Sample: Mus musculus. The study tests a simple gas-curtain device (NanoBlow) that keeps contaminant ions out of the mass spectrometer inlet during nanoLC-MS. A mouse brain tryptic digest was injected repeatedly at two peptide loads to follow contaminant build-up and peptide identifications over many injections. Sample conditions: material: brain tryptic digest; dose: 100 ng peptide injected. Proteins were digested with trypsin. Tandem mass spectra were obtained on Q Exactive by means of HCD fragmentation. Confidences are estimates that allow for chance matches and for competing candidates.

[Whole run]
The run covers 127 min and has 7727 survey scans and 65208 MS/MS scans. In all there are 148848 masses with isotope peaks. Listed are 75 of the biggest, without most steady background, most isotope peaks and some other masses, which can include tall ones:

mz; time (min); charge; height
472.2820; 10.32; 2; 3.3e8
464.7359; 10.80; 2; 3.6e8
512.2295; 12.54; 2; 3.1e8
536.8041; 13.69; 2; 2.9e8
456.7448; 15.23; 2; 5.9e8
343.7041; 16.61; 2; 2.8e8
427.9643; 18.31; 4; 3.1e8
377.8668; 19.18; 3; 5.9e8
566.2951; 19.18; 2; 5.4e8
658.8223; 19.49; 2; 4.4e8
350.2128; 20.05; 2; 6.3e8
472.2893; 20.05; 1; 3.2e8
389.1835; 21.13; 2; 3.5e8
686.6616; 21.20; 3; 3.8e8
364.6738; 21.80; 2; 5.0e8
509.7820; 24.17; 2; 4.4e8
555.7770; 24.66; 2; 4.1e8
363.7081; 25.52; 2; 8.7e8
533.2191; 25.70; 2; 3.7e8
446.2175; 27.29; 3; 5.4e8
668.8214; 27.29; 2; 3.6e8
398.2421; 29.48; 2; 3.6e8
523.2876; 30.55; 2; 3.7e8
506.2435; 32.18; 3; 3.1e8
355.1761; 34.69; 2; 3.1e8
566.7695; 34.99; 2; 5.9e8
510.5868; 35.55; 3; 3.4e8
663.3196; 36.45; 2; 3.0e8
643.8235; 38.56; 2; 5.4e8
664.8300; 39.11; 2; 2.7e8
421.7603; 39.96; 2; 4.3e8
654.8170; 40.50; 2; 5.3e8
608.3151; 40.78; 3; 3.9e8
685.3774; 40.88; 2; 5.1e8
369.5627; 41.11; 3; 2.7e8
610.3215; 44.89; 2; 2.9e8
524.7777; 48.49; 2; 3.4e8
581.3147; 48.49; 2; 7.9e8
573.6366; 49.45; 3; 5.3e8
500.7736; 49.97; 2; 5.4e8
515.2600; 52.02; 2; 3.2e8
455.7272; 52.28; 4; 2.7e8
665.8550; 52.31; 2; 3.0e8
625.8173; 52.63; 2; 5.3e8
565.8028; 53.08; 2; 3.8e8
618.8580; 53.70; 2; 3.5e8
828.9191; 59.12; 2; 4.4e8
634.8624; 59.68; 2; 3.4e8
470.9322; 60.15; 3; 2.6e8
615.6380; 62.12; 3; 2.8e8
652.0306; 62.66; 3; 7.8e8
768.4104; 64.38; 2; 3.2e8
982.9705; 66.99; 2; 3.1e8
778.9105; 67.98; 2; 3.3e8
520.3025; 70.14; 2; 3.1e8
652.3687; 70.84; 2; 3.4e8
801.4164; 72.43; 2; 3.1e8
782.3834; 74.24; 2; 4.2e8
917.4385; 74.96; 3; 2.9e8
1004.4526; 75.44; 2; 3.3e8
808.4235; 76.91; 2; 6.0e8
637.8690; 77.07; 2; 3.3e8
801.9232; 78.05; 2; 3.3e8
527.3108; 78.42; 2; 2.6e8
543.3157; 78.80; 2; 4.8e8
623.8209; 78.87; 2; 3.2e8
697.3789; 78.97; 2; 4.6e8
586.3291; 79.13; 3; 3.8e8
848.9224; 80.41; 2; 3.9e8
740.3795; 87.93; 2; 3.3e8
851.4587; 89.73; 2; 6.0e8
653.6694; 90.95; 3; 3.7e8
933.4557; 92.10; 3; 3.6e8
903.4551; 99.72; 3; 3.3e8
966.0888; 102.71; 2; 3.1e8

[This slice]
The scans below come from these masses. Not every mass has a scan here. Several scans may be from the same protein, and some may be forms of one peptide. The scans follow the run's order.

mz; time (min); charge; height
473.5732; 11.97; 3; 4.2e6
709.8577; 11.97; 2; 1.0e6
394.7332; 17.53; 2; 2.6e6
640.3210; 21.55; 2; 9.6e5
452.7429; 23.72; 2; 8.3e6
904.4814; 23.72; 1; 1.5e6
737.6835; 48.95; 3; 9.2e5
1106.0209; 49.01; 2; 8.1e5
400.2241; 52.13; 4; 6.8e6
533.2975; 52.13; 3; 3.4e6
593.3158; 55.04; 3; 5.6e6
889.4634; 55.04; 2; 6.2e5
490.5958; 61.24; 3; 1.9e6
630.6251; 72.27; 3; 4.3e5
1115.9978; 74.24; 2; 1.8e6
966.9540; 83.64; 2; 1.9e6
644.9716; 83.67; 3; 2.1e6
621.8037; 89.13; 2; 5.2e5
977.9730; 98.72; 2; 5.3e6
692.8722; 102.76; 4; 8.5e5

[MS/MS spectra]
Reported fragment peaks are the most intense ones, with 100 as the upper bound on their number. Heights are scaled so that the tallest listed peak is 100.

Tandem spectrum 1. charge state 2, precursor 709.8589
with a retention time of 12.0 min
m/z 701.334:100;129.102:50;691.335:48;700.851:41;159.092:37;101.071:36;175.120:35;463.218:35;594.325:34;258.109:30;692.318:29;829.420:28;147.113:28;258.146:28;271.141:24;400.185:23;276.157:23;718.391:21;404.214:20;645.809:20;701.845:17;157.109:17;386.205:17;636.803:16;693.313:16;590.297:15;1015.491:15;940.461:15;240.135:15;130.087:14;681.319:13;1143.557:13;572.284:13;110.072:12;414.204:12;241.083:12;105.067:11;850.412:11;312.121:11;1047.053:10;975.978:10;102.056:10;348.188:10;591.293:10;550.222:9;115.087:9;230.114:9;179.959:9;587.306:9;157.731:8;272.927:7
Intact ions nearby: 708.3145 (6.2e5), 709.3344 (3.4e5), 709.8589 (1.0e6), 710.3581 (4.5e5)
Fragment assignments:
ion	m/z
y1 +K	147.11
y2 +E	276.16
y3 +Q	404.21
y4 +W	590.30
y5 +K	718.39
b6	701.33
b7 +K	829.42
b8 +W	1015.49
b9 +Q	1143.56
b9++	572.28
b10++ +E	636.80
y1-H2O	129.10
y1-NH3	130.09
y2-H2O	258.15
y3-H2O	386.21
prec-H2O++	700.85
internal QE-CO	230.11
internal QE	258.11
imm Q	101.07
imm E	102.06
imm W	159.09
Potential peptides:
- RQETADKWQEK | 0.99
Source protein: Spectrin beta chain (Sptbn2, Q68FG2)

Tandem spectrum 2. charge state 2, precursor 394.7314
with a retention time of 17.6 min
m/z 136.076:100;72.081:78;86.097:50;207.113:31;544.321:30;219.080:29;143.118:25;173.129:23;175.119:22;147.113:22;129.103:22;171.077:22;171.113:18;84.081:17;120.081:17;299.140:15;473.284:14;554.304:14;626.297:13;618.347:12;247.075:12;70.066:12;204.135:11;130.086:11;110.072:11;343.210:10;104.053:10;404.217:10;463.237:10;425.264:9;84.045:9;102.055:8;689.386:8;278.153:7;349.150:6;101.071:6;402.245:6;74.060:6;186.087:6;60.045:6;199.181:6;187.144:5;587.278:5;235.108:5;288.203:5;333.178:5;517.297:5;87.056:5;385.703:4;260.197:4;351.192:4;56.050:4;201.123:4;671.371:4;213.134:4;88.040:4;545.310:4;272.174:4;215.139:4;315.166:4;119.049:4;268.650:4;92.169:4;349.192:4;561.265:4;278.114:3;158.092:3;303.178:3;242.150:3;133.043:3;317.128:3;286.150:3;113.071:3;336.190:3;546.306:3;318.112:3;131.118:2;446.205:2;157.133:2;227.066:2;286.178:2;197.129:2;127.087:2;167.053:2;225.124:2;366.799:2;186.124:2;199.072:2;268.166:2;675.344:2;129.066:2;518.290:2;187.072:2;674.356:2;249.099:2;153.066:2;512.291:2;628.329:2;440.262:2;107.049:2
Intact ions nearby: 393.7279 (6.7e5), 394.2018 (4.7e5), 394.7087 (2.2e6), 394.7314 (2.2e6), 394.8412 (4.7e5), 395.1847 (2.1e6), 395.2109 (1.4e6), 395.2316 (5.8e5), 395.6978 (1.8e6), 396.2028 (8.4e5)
Fragment assignments:
ion	m/z
y1 +K	147.11
y2 +G	204.14
y3 +E	333.18
y4 +A	404.22
y5 +L	517.30
y6 +T	618.35
y7 +A	689.39
b2 +VA	171.11
y1-H2O	129.10
y1-NH3	130.09
y2-H2O	186.12
y3-H2O	315.17
y7-H2O	671.37
y7-H2O++	336.19
a2	143.12
internal ATL-H2O	268.17
internal ATL	286.18
imm V	72.08
imm T	74.06
imm E-H2O	84.05
imm K-NH3	84.08
imm L/I	86.10
imm E	102.06
Potential peptides:
- VATLAEGK | 0.99
Source protein: ADP-ribosylation factor GTPase-activating protein 1 (Arfgap1, Q9EPJ9)

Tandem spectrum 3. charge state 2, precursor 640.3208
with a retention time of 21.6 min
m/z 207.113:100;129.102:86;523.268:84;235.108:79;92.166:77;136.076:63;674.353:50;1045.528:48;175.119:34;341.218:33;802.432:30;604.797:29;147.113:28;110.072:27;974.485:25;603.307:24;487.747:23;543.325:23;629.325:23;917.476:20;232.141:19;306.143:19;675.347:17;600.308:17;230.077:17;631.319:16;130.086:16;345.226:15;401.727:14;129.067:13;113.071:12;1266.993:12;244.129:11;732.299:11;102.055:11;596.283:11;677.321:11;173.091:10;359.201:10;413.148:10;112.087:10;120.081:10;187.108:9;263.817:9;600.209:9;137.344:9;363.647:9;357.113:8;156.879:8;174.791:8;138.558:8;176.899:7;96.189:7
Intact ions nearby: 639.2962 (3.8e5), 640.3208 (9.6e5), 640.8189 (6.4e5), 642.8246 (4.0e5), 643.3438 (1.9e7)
Fragment assignments:
ion	m/z
y1 +R	175.12
y2 +G	232.14
y3 +I	345.23
y5 +EE	603.31
y6 +A	674.35
y7 +K	802.43
y7++	401.73
y8 +D	917.48
y9 +G	974.49
y9++	487.75
y10 +A	1045.53
y10++	523.27
y11++ +Y	604.80
b2 +AY	235.11
b3 +A	306.14
b7	677.32
y11-NH3++	596.28
a2	207.11
prec-H2O++	631.32
internal AG	129.07
internal DK	244.13
imm E	102.06
imm R-NH3	112.09
imm Y	136.08
Potential peptides:
- AYAGDKAEEIGR | 0.99
Source protein: Spectrin beta chain (Sptbn2, Q68FG2)

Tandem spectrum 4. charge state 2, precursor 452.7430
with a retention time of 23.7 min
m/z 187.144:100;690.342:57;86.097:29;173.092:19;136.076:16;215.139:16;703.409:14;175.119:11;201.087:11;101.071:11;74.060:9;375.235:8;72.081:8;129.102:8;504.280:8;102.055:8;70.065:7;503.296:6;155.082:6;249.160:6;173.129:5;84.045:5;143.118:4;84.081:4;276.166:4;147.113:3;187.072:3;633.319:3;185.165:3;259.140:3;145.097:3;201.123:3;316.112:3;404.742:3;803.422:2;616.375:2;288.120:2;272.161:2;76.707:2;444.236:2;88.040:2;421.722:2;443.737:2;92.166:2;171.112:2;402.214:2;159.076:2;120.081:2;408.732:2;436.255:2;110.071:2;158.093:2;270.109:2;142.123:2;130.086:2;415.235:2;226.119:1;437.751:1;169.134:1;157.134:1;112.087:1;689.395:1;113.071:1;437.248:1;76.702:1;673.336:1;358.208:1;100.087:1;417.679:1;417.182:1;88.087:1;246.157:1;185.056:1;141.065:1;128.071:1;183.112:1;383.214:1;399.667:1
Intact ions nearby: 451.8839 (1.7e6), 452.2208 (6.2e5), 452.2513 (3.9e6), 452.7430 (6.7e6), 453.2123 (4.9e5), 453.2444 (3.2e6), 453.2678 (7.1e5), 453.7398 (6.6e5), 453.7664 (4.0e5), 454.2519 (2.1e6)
Fragment assignments:
ion	m/z
y1 +R	175.12
y2 +T	276.17
y3 +V	375.24
y4 +E	504.28
y5 +E	633.32
y6 +G	690.34
y7 +L	803.42
y7++	402.21
b2 +TL	215.14
b3 +G	272.16
y1-NH3	158.09
y2-NH3	259.14
y3-NH3	358.21
a1	74.06
a2	187.14
prec-H2O++	443.74
internal LG-CO	143.12
internal GE-CO	159.08
internal LG	171.11
internal VT-CO	173.13
internal VT-H2O	183.11
internal GE	187.07
internal VT	201.12
internal GEE	316.11
imm V	72.08
imm E-H2O	84.05
imm L/I	86.10
imm E	102.06
imm R-NH3	112.09
prec-H2O++ iso1	444.24
Potential peptides:
- TLGEEVTR | 0.99
Source protein: Spectrin beta chain (Sptbn2, Q68FG2)
Likely interfering peptide: AESLQVTR/2 at m/z 452.25, with b2 201.09, b3 288.12, y4 503.30, y5 616.38, y6 703.41

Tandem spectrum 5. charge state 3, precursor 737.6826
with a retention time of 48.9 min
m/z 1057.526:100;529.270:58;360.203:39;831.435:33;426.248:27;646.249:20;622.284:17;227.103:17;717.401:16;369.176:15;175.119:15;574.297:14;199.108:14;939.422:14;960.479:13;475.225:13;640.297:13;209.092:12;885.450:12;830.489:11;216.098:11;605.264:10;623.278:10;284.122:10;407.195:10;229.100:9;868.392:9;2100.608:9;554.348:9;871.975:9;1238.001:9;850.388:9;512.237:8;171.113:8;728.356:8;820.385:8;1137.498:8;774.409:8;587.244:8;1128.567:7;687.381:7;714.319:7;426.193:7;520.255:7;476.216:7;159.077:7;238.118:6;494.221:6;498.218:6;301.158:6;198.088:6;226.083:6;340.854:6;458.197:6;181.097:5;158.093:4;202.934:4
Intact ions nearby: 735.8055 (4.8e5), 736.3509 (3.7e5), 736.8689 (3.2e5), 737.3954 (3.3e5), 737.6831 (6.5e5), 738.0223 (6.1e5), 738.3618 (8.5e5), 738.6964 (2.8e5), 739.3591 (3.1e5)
Fragment assignments:
ion	m/z
y1 +R	175.12
y3 +GQ	360.20
y4 +D	475.23
y4++	238.12
y5 +V	574.30
y6 +L	687.38
y7 +S	774.41
y8 +G	831.44
y9 +E	960.48
y10 +P	1057.53
y10++	529.27
b6	640.30
b8 +PM	868.39
b9 +A	939.42
y1-NH3	158.09
y4-NH3	458.20
b2-NH3	209.09
b4-NH3	407.20
b6-H2O	622.28
b8-H2O	850.39
b11-NH3	1137.50
internal AS	159.08
internal PT-CO	171.11
internal PT-H2O	181.10
internal SQ-H2O	198.09
internal PT	199.11
internal SQ	216.10
internal EP	227.10
internal PM	229.10
internal PPTSE	512.24
Potential peptides:
- QPPTSEPMASQPEGSLVDGQR | 0.99
Source protein: Spectrin beta chain (Sptbn2, Q68FG2)

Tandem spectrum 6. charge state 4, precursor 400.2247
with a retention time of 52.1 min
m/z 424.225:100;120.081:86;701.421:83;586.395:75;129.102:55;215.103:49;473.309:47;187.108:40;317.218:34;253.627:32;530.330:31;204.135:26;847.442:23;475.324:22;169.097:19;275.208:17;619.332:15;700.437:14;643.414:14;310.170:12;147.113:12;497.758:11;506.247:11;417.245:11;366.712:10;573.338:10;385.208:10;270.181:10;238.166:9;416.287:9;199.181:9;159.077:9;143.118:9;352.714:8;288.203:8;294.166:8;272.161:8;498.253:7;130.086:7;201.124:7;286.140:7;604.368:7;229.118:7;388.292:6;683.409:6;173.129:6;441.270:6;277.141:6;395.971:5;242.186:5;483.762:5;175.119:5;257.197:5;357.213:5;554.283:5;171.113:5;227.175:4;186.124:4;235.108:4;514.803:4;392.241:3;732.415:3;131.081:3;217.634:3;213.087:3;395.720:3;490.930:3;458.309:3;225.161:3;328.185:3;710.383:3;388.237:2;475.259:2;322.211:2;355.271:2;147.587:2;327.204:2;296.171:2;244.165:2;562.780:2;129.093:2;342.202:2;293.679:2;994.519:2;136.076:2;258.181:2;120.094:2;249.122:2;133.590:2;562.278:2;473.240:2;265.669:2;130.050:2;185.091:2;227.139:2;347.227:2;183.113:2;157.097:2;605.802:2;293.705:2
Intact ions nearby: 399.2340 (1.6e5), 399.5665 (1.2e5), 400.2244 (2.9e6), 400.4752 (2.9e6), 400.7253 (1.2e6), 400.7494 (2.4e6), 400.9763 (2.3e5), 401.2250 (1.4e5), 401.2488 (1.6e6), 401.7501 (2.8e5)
Fragment assignments:
ion	m/z
y1 +K	147.11
y2 +K	275.21
y3 +L	388.29
y4 +S	475.32
y4++	238.17
y5 +E	604.37
b2 +HR	294.17
b2++	147.59
b4 +PD	506.25
b4++	253.63
b5 +L	619.33
b5++	310.17
b6 +L	732.42
b6++	366.71
b7 +D	847.44
b7++	424.23
b8 +F	994.52
b8++	497.76
b9++ +E	562.28
b10++ +S	605.80
y1-H2O	129.10
y1-NH3	130.09
y2-H2O	257.20
y2-NH3	258.18
y5-H2O++	293.68
b2-NH3	277.14
b3-H2O++	187.11
prec-H2O++++	395.72
prec-NH3++++	395.97
internal DLL	342.20
internal PDLLD	554.28
imm F	120.08
b9++ iso1	562.78
Potential peptides:
- HRPDLLDFESLKK | 0.99
Source protein: Spectrin beta chain (Sptbn2, Q68FG2)
Likely interfering peptide: VDLGVLGK/2 at m/z 400.75, with y2 204.14, b2 215.10, y3 317.22, b3 328.19, b4 385.21, y4 416.29, y5 473.31, y6 586.40, y7 701.42

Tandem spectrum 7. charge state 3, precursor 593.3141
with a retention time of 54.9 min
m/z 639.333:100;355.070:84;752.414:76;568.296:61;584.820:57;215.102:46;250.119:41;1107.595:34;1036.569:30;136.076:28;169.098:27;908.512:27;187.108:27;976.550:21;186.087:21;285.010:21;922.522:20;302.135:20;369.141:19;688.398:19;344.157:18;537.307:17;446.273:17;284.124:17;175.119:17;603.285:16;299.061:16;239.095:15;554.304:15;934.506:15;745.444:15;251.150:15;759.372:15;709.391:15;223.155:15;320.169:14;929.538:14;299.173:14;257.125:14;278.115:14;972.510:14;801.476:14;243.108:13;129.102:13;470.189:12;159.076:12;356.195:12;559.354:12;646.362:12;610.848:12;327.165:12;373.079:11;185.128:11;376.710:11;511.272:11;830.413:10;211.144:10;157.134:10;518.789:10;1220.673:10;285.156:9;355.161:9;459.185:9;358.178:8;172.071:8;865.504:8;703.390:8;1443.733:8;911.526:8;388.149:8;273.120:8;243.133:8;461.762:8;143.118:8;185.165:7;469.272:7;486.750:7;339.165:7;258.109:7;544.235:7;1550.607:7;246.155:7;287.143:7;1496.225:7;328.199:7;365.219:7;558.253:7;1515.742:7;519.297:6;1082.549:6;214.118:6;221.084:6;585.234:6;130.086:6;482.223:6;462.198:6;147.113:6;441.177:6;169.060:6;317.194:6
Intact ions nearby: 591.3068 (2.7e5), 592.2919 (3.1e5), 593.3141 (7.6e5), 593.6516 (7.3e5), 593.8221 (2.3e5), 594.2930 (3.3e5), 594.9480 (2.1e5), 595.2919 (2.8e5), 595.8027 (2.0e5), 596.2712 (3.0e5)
Fragment assignments:
ion	m/z
y1 +R	175.12
y2 +A	246.16
y3 +A	317.19
y5 +GH	511.27
y6 +G	568.30
y7 +A	639.33
y7++	320.17
y8 +I	752.41
y8++	376.71
y9 +L	865.50
y10 +G	922.52
y10++	461.76
y11 +N	1036.57
y11++	518.79
y12 +A	1107.60
y12++	554.30
y13 +L	1220.67
y13++	610.85
y14++ +A	646.36
y15++ +N	703.39
b2 +VD	215.10
b3 +S	302.14
b6 +ANA	558.25
b3-H2O	284.12
b4-H2O	355.16
b5-NH3	470.19
b16-H2O	1443.73
b17-NH3	1515.74
a2	187.11
internal AGG	186.09
internal ANG	243.11
internal ANA	257.13
internal SAN	273.12
internal NGL	285.16
internal NAL	299.17
internal SANA	344.16
internal LANG	356.20
internal DSAN	388.15
Potential peptides:
- VDSANALANGLIAGGHAAR | 0.99
Source protein: Spectrin beta chain (Sptbn2, Q68FG2)

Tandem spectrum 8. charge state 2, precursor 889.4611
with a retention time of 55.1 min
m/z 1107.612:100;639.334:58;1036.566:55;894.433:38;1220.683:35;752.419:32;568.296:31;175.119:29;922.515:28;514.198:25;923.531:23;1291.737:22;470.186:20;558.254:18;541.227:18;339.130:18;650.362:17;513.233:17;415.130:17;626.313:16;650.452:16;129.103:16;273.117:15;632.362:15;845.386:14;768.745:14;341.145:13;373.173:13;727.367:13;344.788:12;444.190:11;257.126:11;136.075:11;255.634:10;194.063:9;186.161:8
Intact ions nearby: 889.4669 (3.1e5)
Same neutral mass as scan 7, in a different charge state and at about the same time. The peaks in common include that scan's y1, y6, y7, y8, y10, y11, y12 and y13.
Fragment assignments:
ion	m/z
y1 +R	175.12
y6	568.30
y7 +A	639.33
y8 +I	752.42
y10 +GL	922.52
y11 +N	1036.57
y12 +A	1107.61
y13 +L	1220.68
y14 +A	1291.74
b4	373.17
b6 +NA	558.25
b5-NH3	470.19
b6-NH3	541.23
internal ANA	257.13
Potential peptides:
- VDSANALANGLIAGGHAAR | 0.90
Source protein: Spectrin beta chain (Sptbn2, Q68FG2)

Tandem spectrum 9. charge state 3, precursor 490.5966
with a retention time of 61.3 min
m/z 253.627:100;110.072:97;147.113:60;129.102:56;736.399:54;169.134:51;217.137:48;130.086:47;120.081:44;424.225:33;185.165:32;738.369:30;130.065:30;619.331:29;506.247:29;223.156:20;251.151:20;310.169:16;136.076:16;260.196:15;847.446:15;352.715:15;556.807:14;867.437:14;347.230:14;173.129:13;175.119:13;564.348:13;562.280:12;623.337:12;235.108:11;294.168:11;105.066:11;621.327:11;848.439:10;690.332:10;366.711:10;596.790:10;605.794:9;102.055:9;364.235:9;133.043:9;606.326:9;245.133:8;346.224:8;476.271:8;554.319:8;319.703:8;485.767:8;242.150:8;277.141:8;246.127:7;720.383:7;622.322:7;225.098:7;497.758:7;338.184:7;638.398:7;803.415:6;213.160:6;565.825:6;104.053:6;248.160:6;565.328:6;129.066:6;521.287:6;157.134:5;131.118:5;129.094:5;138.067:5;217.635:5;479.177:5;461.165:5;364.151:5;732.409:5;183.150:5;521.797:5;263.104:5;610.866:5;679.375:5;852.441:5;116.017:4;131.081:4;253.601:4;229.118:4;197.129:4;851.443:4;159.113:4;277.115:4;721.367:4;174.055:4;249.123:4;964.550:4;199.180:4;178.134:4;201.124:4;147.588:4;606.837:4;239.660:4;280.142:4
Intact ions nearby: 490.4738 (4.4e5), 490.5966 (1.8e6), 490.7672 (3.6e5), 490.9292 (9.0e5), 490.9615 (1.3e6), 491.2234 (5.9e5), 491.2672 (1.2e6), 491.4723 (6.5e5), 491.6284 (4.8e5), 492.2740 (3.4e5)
Compared with scan 6, this peptide measures about 128.10 Da lighter. Recurring here: scan 6's b6, b6++, b7, b7++, b8++, b9++, b10++ and y1. Moved by the same mass: scan 6's y3 to 260.20 (y2 here), y4 to 347.23 (y3 here), y5 to 476.27 (y4 here).
Fragment assignments:
ion	m/z
y1 +K	147.11
y2 +L	260.20
y3 +S	347.23
y4 +E	476.27
y5 +F	623.34
y6 +D	738.37
y7 +L	851.44
b2 +HR	294.17
b2++	147.59
b4 +PD	506.25
b4++	253.63
b5 +L	619.33
b5++	310.17
b6 +L	732.41
b6++	366.71
b7 +D	847.45
b7++	424.23
b8++ +F	497.76
b9++ +E	562.28
b10++ +S	605.79
y1-H2O	129.10
y1-NH3	130.09
b2-NH3	277.14
b10-H2O++	596.79
internal SL-CO	173.13
internal SL	201.12
internal DL	229.12
internal DF-CO	235.11
internal DF	263.10
internal FES	364.15
internal DFES	479.18
imm E	102.06
imm H	110.07
imm F	120.08
y7 iso1	852.44
Potential peptides:
- HRPDLLDFESLK | 0.99
Source protein: Spectrin beta chain (Sptbn2, Q68FG2)

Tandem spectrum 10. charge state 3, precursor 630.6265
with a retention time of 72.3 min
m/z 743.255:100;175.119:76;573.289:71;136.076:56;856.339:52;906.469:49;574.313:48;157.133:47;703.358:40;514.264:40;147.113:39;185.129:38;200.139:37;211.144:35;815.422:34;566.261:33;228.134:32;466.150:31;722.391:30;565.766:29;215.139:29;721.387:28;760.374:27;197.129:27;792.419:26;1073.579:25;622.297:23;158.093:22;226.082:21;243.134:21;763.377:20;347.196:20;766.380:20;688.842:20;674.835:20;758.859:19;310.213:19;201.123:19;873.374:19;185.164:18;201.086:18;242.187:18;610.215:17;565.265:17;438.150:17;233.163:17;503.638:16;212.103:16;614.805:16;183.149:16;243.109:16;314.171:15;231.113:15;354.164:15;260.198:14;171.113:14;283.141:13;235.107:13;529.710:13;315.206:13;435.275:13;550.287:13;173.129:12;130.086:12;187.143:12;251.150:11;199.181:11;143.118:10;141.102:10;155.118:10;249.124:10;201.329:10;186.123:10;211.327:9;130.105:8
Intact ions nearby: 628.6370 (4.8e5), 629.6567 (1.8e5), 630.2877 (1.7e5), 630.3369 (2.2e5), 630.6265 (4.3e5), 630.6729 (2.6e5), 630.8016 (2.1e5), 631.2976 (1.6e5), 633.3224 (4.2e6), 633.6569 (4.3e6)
Fragment assignments:
ion	m/z
y1 +K	147.11
y3 +AE	347.20
y5 +NL	574.31
y6 +F	721.39
y7 +A	792.42
y8 +N	906.47
b4	466.15
b6 +YN	743.26
b7 +L	856.34
y1-NH3	130.09
internal LAE	314.17
imm Y	136.08
Potential peptides:
- C[+57.0215]N[-17.0265]AHYNLQNAFNLAEK | 0.65
- C[+57.0215]NAHYN[-17.0265]LQNAFNLAEK | 0.10
- another sequence or form | 0.25
The fragments leave the site open.
Source protein: Spectrin beta chain (Sptbn2, Q68FG2), if the peptide is right

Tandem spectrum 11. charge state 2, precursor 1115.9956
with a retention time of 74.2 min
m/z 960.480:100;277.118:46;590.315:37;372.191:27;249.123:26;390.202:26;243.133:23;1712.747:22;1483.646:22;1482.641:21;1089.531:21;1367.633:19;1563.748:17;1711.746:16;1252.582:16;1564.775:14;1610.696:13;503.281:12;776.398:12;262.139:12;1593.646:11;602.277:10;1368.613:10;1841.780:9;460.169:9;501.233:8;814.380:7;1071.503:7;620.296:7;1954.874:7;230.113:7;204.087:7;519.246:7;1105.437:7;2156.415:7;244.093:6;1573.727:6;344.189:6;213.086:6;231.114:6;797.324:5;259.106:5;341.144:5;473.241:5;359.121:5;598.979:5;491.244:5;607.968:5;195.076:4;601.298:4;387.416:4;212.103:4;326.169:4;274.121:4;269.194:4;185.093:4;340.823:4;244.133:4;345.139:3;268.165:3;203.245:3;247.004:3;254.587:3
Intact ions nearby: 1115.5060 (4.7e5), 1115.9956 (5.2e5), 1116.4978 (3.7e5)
Fragment assignments:
ion	m/z
y2 +DK	262.14
y4 +LQ	503.28
y5 +S	590.32
y6 +W	776.40
y8 +PS	960.48
y9 +E	1089.53
y10 +Y	1252.58
y12 +DD	1482.64
y13 +Q	1610.70
y14 +T	1711.75
b2 +EF	277.12
b3 +L	390.20
b4 +E	519.25
b5 +T	620.30
y2-H2O	244.13
y9-H2O	1071.50
b2-H2O	259.11
b3-H2O	372.19
b4-H2O	501.23
b5-H2O	602.28
a2	249.12
internal PS	185.09
internal TQ-H2O	212.10
internal TQ	230.11
internal LE	243.13
internal QD	244.09
internal SW	274.12
internal TQD	345.14
internal QDD	359.12
internal TQDD	460.17
y12 iso1	1483.65
y14 iso1	1712.75
Potential peptides:
- EFLETQDDYEPSWSLQDK via the M+1 peak | 0.80
- EFLETQ[+0.9840]DDYEPSWSLQDK | 0.05
Deamidation and a 13C precursor both add about 1 Da.
Source protein: ADP-ribosylation factor GTPase-activating protein 1 (Arfgap1, Q9EPJ9)

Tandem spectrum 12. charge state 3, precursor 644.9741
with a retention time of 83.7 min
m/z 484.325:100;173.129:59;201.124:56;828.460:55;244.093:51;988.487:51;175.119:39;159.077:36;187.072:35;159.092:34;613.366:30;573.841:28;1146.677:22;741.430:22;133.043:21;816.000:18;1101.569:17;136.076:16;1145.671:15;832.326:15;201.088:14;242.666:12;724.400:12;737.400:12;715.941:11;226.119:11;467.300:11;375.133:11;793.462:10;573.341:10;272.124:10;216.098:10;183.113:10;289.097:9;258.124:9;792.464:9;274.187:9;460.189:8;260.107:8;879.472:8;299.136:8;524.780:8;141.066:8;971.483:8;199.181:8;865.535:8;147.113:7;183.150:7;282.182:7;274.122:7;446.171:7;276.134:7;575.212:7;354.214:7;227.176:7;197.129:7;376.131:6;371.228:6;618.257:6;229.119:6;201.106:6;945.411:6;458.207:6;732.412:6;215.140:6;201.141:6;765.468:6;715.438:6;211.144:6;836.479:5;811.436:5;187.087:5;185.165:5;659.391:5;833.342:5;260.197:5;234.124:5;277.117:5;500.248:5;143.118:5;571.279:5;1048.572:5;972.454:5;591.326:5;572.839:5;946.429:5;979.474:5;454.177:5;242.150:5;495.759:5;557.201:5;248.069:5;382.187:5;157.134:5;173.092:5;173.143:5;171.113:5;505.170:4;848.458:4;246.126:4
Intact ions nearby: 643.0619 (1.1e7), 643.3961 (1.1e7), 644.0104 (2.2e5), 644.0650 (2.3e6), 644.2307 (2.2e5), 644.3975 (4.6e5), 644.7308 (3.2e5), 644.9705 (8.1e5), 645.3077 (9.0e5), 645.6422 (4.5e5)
Fragment assignments:
ion	m/z
y1 +R	175.12
y2 +V	274.19
y4 +PL	484.33
y4++	242.67
y5 +E	613.37
y6 +Q	741.43
y7 +S	828.46
y8 +C[+57.0215]	988.49
y9 +L	1101.57
b2 +DA	187.07
b3 +G	244.09
b4 +M	375.13
b5 +A	446.17
b6 +E	575.21
b8 +AW	832.33
b9 +L	945.41
y4-NH3	467.30
y6-NH3	724.40
y7-NH3	811.44
b6-H2O	557.20
a2	159.08
a3	216.10
internal AE-CO	173.09
internal PL-CO	183.15
internal AE	201.09
internal PL	211.14
internal LC[+57.0215]-CO	246.13
internal C[+57.0215]S	248.07
internal AW	258.12
internal AGM	260.11
internal AEA	272.12
internal LC[+57.0215]	274.12
internal C[+57.0215]SQ	376.13
internal AEAW	458.21
internal EAWL	500.25
internal C[+57.0215]SQE	505.17
imm C(cam)	133.04
imm W	159.09
Potential peptides:
- DAGMAEAWLC[+57.0215]SQEPLVR | 0.99
Source protein: Spectrin beta chain (Sptbn2, Q68FG2)

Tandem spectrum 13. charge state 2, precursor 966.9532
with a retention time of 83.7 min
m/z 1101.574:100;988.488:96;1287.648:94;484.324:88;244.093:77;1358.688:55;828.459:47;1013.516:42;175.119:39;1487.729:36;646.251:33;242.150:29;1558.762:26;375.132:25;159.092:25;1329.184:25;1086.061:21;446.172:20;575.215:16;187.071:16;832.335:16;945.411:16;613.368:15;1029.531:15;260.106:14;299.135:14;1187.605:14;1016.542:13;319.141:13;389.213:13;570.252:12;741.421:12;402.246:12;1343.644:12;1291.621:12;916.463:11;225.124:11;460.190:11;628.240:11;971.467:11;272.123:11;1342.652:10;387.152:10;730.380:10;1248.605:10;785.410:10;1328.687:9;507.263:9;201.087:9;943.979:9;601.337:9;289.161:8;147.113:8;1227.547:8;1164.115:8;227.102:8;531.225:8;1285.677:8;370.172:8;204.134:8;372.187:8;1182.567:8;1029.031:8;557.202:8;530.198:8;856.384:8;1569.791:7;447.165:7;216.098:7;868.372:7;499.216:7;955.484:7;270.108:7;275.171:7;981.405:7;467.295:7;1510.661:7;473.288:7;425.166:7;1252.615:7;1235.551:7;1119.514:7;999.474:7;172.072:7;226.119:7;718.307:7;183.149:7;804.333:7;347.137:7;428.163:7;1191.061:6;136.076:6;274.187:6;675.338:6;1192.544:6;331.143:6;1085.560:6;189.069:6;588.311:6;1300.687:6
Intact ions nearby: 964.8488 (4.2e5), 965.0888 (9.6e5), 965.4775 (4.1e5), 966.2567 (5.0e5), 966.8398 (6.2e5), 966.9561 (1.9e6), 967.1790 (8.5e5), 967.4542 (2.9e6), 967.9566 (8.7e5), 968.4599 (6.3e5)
The same neutral mass as scan 12, in a different charge state and at about the same time. Recurring here: scan 12's y1, y2, y4, y5, y6, y7, y8 and y9.
Fragment assignments:
ion	m/z
y1 +R	175.12
y2 +V	274.19
y4 +PL	484.32
y5 +E	613.37
y6 +Q	741.42
y7 +S	828.46
y8 +C[+57.0215]	988.49
y9 +L	1101.57
y10 +W	1287.65
y11 +A	1358.69
y12 +E	1487.73
y13 +A	1558.76
b2 +DA	187.07
b3 +G	244.09
b4 +M	375.13
b5 +A	446.17
b6 +E	575.22
b7 +A	646.25
b8 +W	832.34
b9 +L	945.41
y4-NH3	467.30
y8-NH3	971.47
b5-H2O	428.16
b6-H2O	557.20
b7-H2O	628.24
a3	216.10
a4	347.14
a8	804.33
internal GM	189.07
internal AE	201.09
internal EP	227.10
internal AGM	260.11
internal AEA	272.12
internal AGMA	331.14
imm W	159.09
Potential peptides:
- DAGMAEAWLC[+57.0215]SQEPLVR | 0.99
Source protein: Spectrin beta chain (Sptbn2, Q68FG2)

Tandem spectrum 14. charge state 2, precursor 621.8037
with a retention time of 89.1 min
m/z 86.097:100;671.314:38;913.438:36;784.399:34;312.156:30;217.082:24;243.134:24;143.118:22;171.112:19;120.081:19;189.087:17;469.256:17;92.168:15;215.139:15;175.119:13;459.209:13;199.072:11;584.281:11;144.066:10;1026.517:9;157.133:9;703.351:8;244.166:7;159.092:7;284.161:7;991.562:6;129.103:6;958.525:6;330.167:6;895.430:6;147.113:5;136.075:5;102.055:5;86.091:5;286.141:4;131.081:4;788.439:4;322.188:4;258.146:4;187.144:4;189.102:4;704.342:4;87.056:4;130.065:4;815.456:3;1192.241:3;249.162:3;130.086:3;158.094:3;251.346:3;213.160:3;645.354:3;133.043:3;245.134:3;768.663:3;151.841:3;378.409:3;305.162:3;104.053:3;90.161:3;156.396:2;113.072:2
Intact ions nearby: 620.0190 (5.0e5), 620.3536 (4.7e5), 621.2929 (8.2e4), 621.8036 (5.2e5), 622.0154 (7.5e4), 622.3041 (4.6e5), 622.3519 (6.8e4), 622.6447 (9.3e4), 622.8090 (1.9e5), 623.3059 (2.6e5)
Fragment assignments:
ion	m/z
y1 +R	175.12
y2 +F	322.19
y3 +F	469.26
y4 +D	584.28
y5 +S	671.31
y6 +I	784.40
y7 +E	913.44
y8 +L	1026.52
b2 +DT	217.08
b3 +L	330.17
b4 +E	459.21
y1-NH3	158.09
y2-NH3	305.16
y7-H2O	895.43
b2-H2O	199.07
b3-H2O	312.16
a2	189.09
internal TL-CO	187.14
internal TL	215.14
internal LE	243.13
imm L/I	86.10
imm E	102.06
imm F	120.08
Potential peptides:
- DTLEISDFFR | 0.99
Source protein: Inositol-trisphosphate 3-kinase A (Itpka, Q8R071)

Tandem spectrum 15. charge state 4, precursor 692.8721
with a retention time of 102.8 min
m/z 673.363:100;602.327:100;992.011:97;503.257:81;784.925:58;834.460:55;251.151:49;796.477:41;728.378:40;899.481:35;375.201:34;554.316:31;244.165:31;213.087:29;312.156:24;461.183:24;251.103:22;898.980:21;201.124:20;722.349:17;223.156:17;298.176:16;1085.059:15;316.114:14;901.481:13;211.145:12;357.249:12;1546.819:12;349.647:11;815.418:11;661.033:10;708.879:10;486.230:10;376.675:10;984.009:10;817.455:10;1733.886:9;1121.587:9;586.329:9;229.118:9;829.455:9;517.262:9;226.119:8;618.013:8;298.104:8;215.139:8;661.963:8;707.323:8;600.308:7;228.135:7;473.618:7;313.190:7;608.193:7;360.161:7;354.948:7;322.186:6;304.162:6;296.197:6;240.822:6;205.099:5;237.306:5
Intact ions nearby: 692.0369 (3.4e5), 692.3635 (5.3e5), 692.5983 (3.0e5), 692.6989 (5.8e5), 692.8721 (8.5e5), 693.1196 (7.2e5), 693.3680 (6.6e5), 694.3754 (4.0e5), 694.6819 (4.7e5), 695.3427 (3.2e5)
Fragment assignments:
ion	m/z
y2 +ER	304.16
y3 +A	375.20
y4 +Q	503.26
y5 +V	602.33
y6 +A	673.36
y8 +DI	901.48
b2 +HL	251.15
b3 +A	322.19
b7	722.35
b13++	728.38
b14++ +L	784.93
b15++ +V	834.46
b16++ +E	898.98
b18++ +AD	992.01
y4-NH3	486.23
b11-H2O++	586.33
a2	223.16
internal VE-CO	201.12
internal VQ	228.14
internal VE	229.12
internal EAD-H2O	298.10
internal EAD	316.11
b16++ iso1	899.48
Potential peptides:
- HLAGVEDLLQLHELVEADIAVQAER | 0.99
Source protein: Spectrin beta chain (Sptbn2, Q68FG2)

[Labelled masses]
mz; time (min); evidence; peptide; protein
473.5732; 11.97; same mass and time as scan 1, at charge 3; RQETADKWQEK; Sptbn2
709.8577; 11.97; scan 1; RQETADKWQEK; Sptbn2
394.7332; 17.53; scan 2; VATLAEGK; Arfgap1
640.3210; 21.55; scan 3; AYAGDKAEEIGR; Sptbn2
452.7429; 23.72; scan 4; TLGEEVTR; Sptbn2
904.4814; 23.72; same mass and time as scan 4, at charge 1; TLGEEVTR; Sptbn2
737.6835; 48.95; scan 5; QPPTSEPMASQPEGSLVDGQR; Sptbn2
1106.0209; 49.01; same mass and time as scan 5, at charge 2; QPPTSEPMASQPEGSLVDGQR; Sptbn2
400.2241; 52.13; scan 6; HRPDLLDFESLKK; Sptbn2
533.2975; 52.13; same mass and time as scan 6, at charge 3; HRPDLLDFESLKK; Sptbn2
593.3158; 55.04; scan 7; VDSANALANGLIAGGHAAR; Sptbn2
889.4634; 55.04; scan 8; VDSANALANGLIAGGHAAR; Sptbn2
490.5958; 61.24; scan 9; HRPDLLDFESLK; Sptbn2
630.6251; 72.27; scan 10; C[+57.0215]N[-17.0265]AHYNLQNAFNLAEK (uncertain); Sptbn2, if the peptide is right
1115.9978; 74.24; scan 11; EFLETQDDYEPSWSLQDK via the M+1 peak (uncertain); Arfgap1
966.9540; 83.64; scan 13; DAGMAEAWLC[+57.0215]SQEPLVR; Sptbn2
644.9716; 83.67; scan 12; DAGMAEAWLC[+57.0215]SQEPLVR; Sptbn2
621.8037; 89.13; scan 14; DTLEISDFFR; Itpka
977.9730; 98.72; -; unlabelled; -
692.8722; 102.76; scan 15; HLAGVEDLLQLHELVEADIAVQAER; Sptbn2

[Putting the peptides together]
- Scans 1, 3, 4, 5, 6, 7, 8, 9, 12, 13 and 15: 9 peptides of Spectrin beta chain (Sptbn2, Q68FG2). These scans cover residues 218-230, 562-586, 1126-1133, 1751-1769, 1869-1880, 1995-2005, 2021-2037 and 2097-2117 of its 2388 residues. Scan 10 may belong here too.
- Scans 2 and 11: 2 peptides of ADP-ribosylation factor GTPase-activating protein 1 (Arfgap1, Q9EPJ9). These scans cover residues 85-102 and 115-122 of its 414 residues.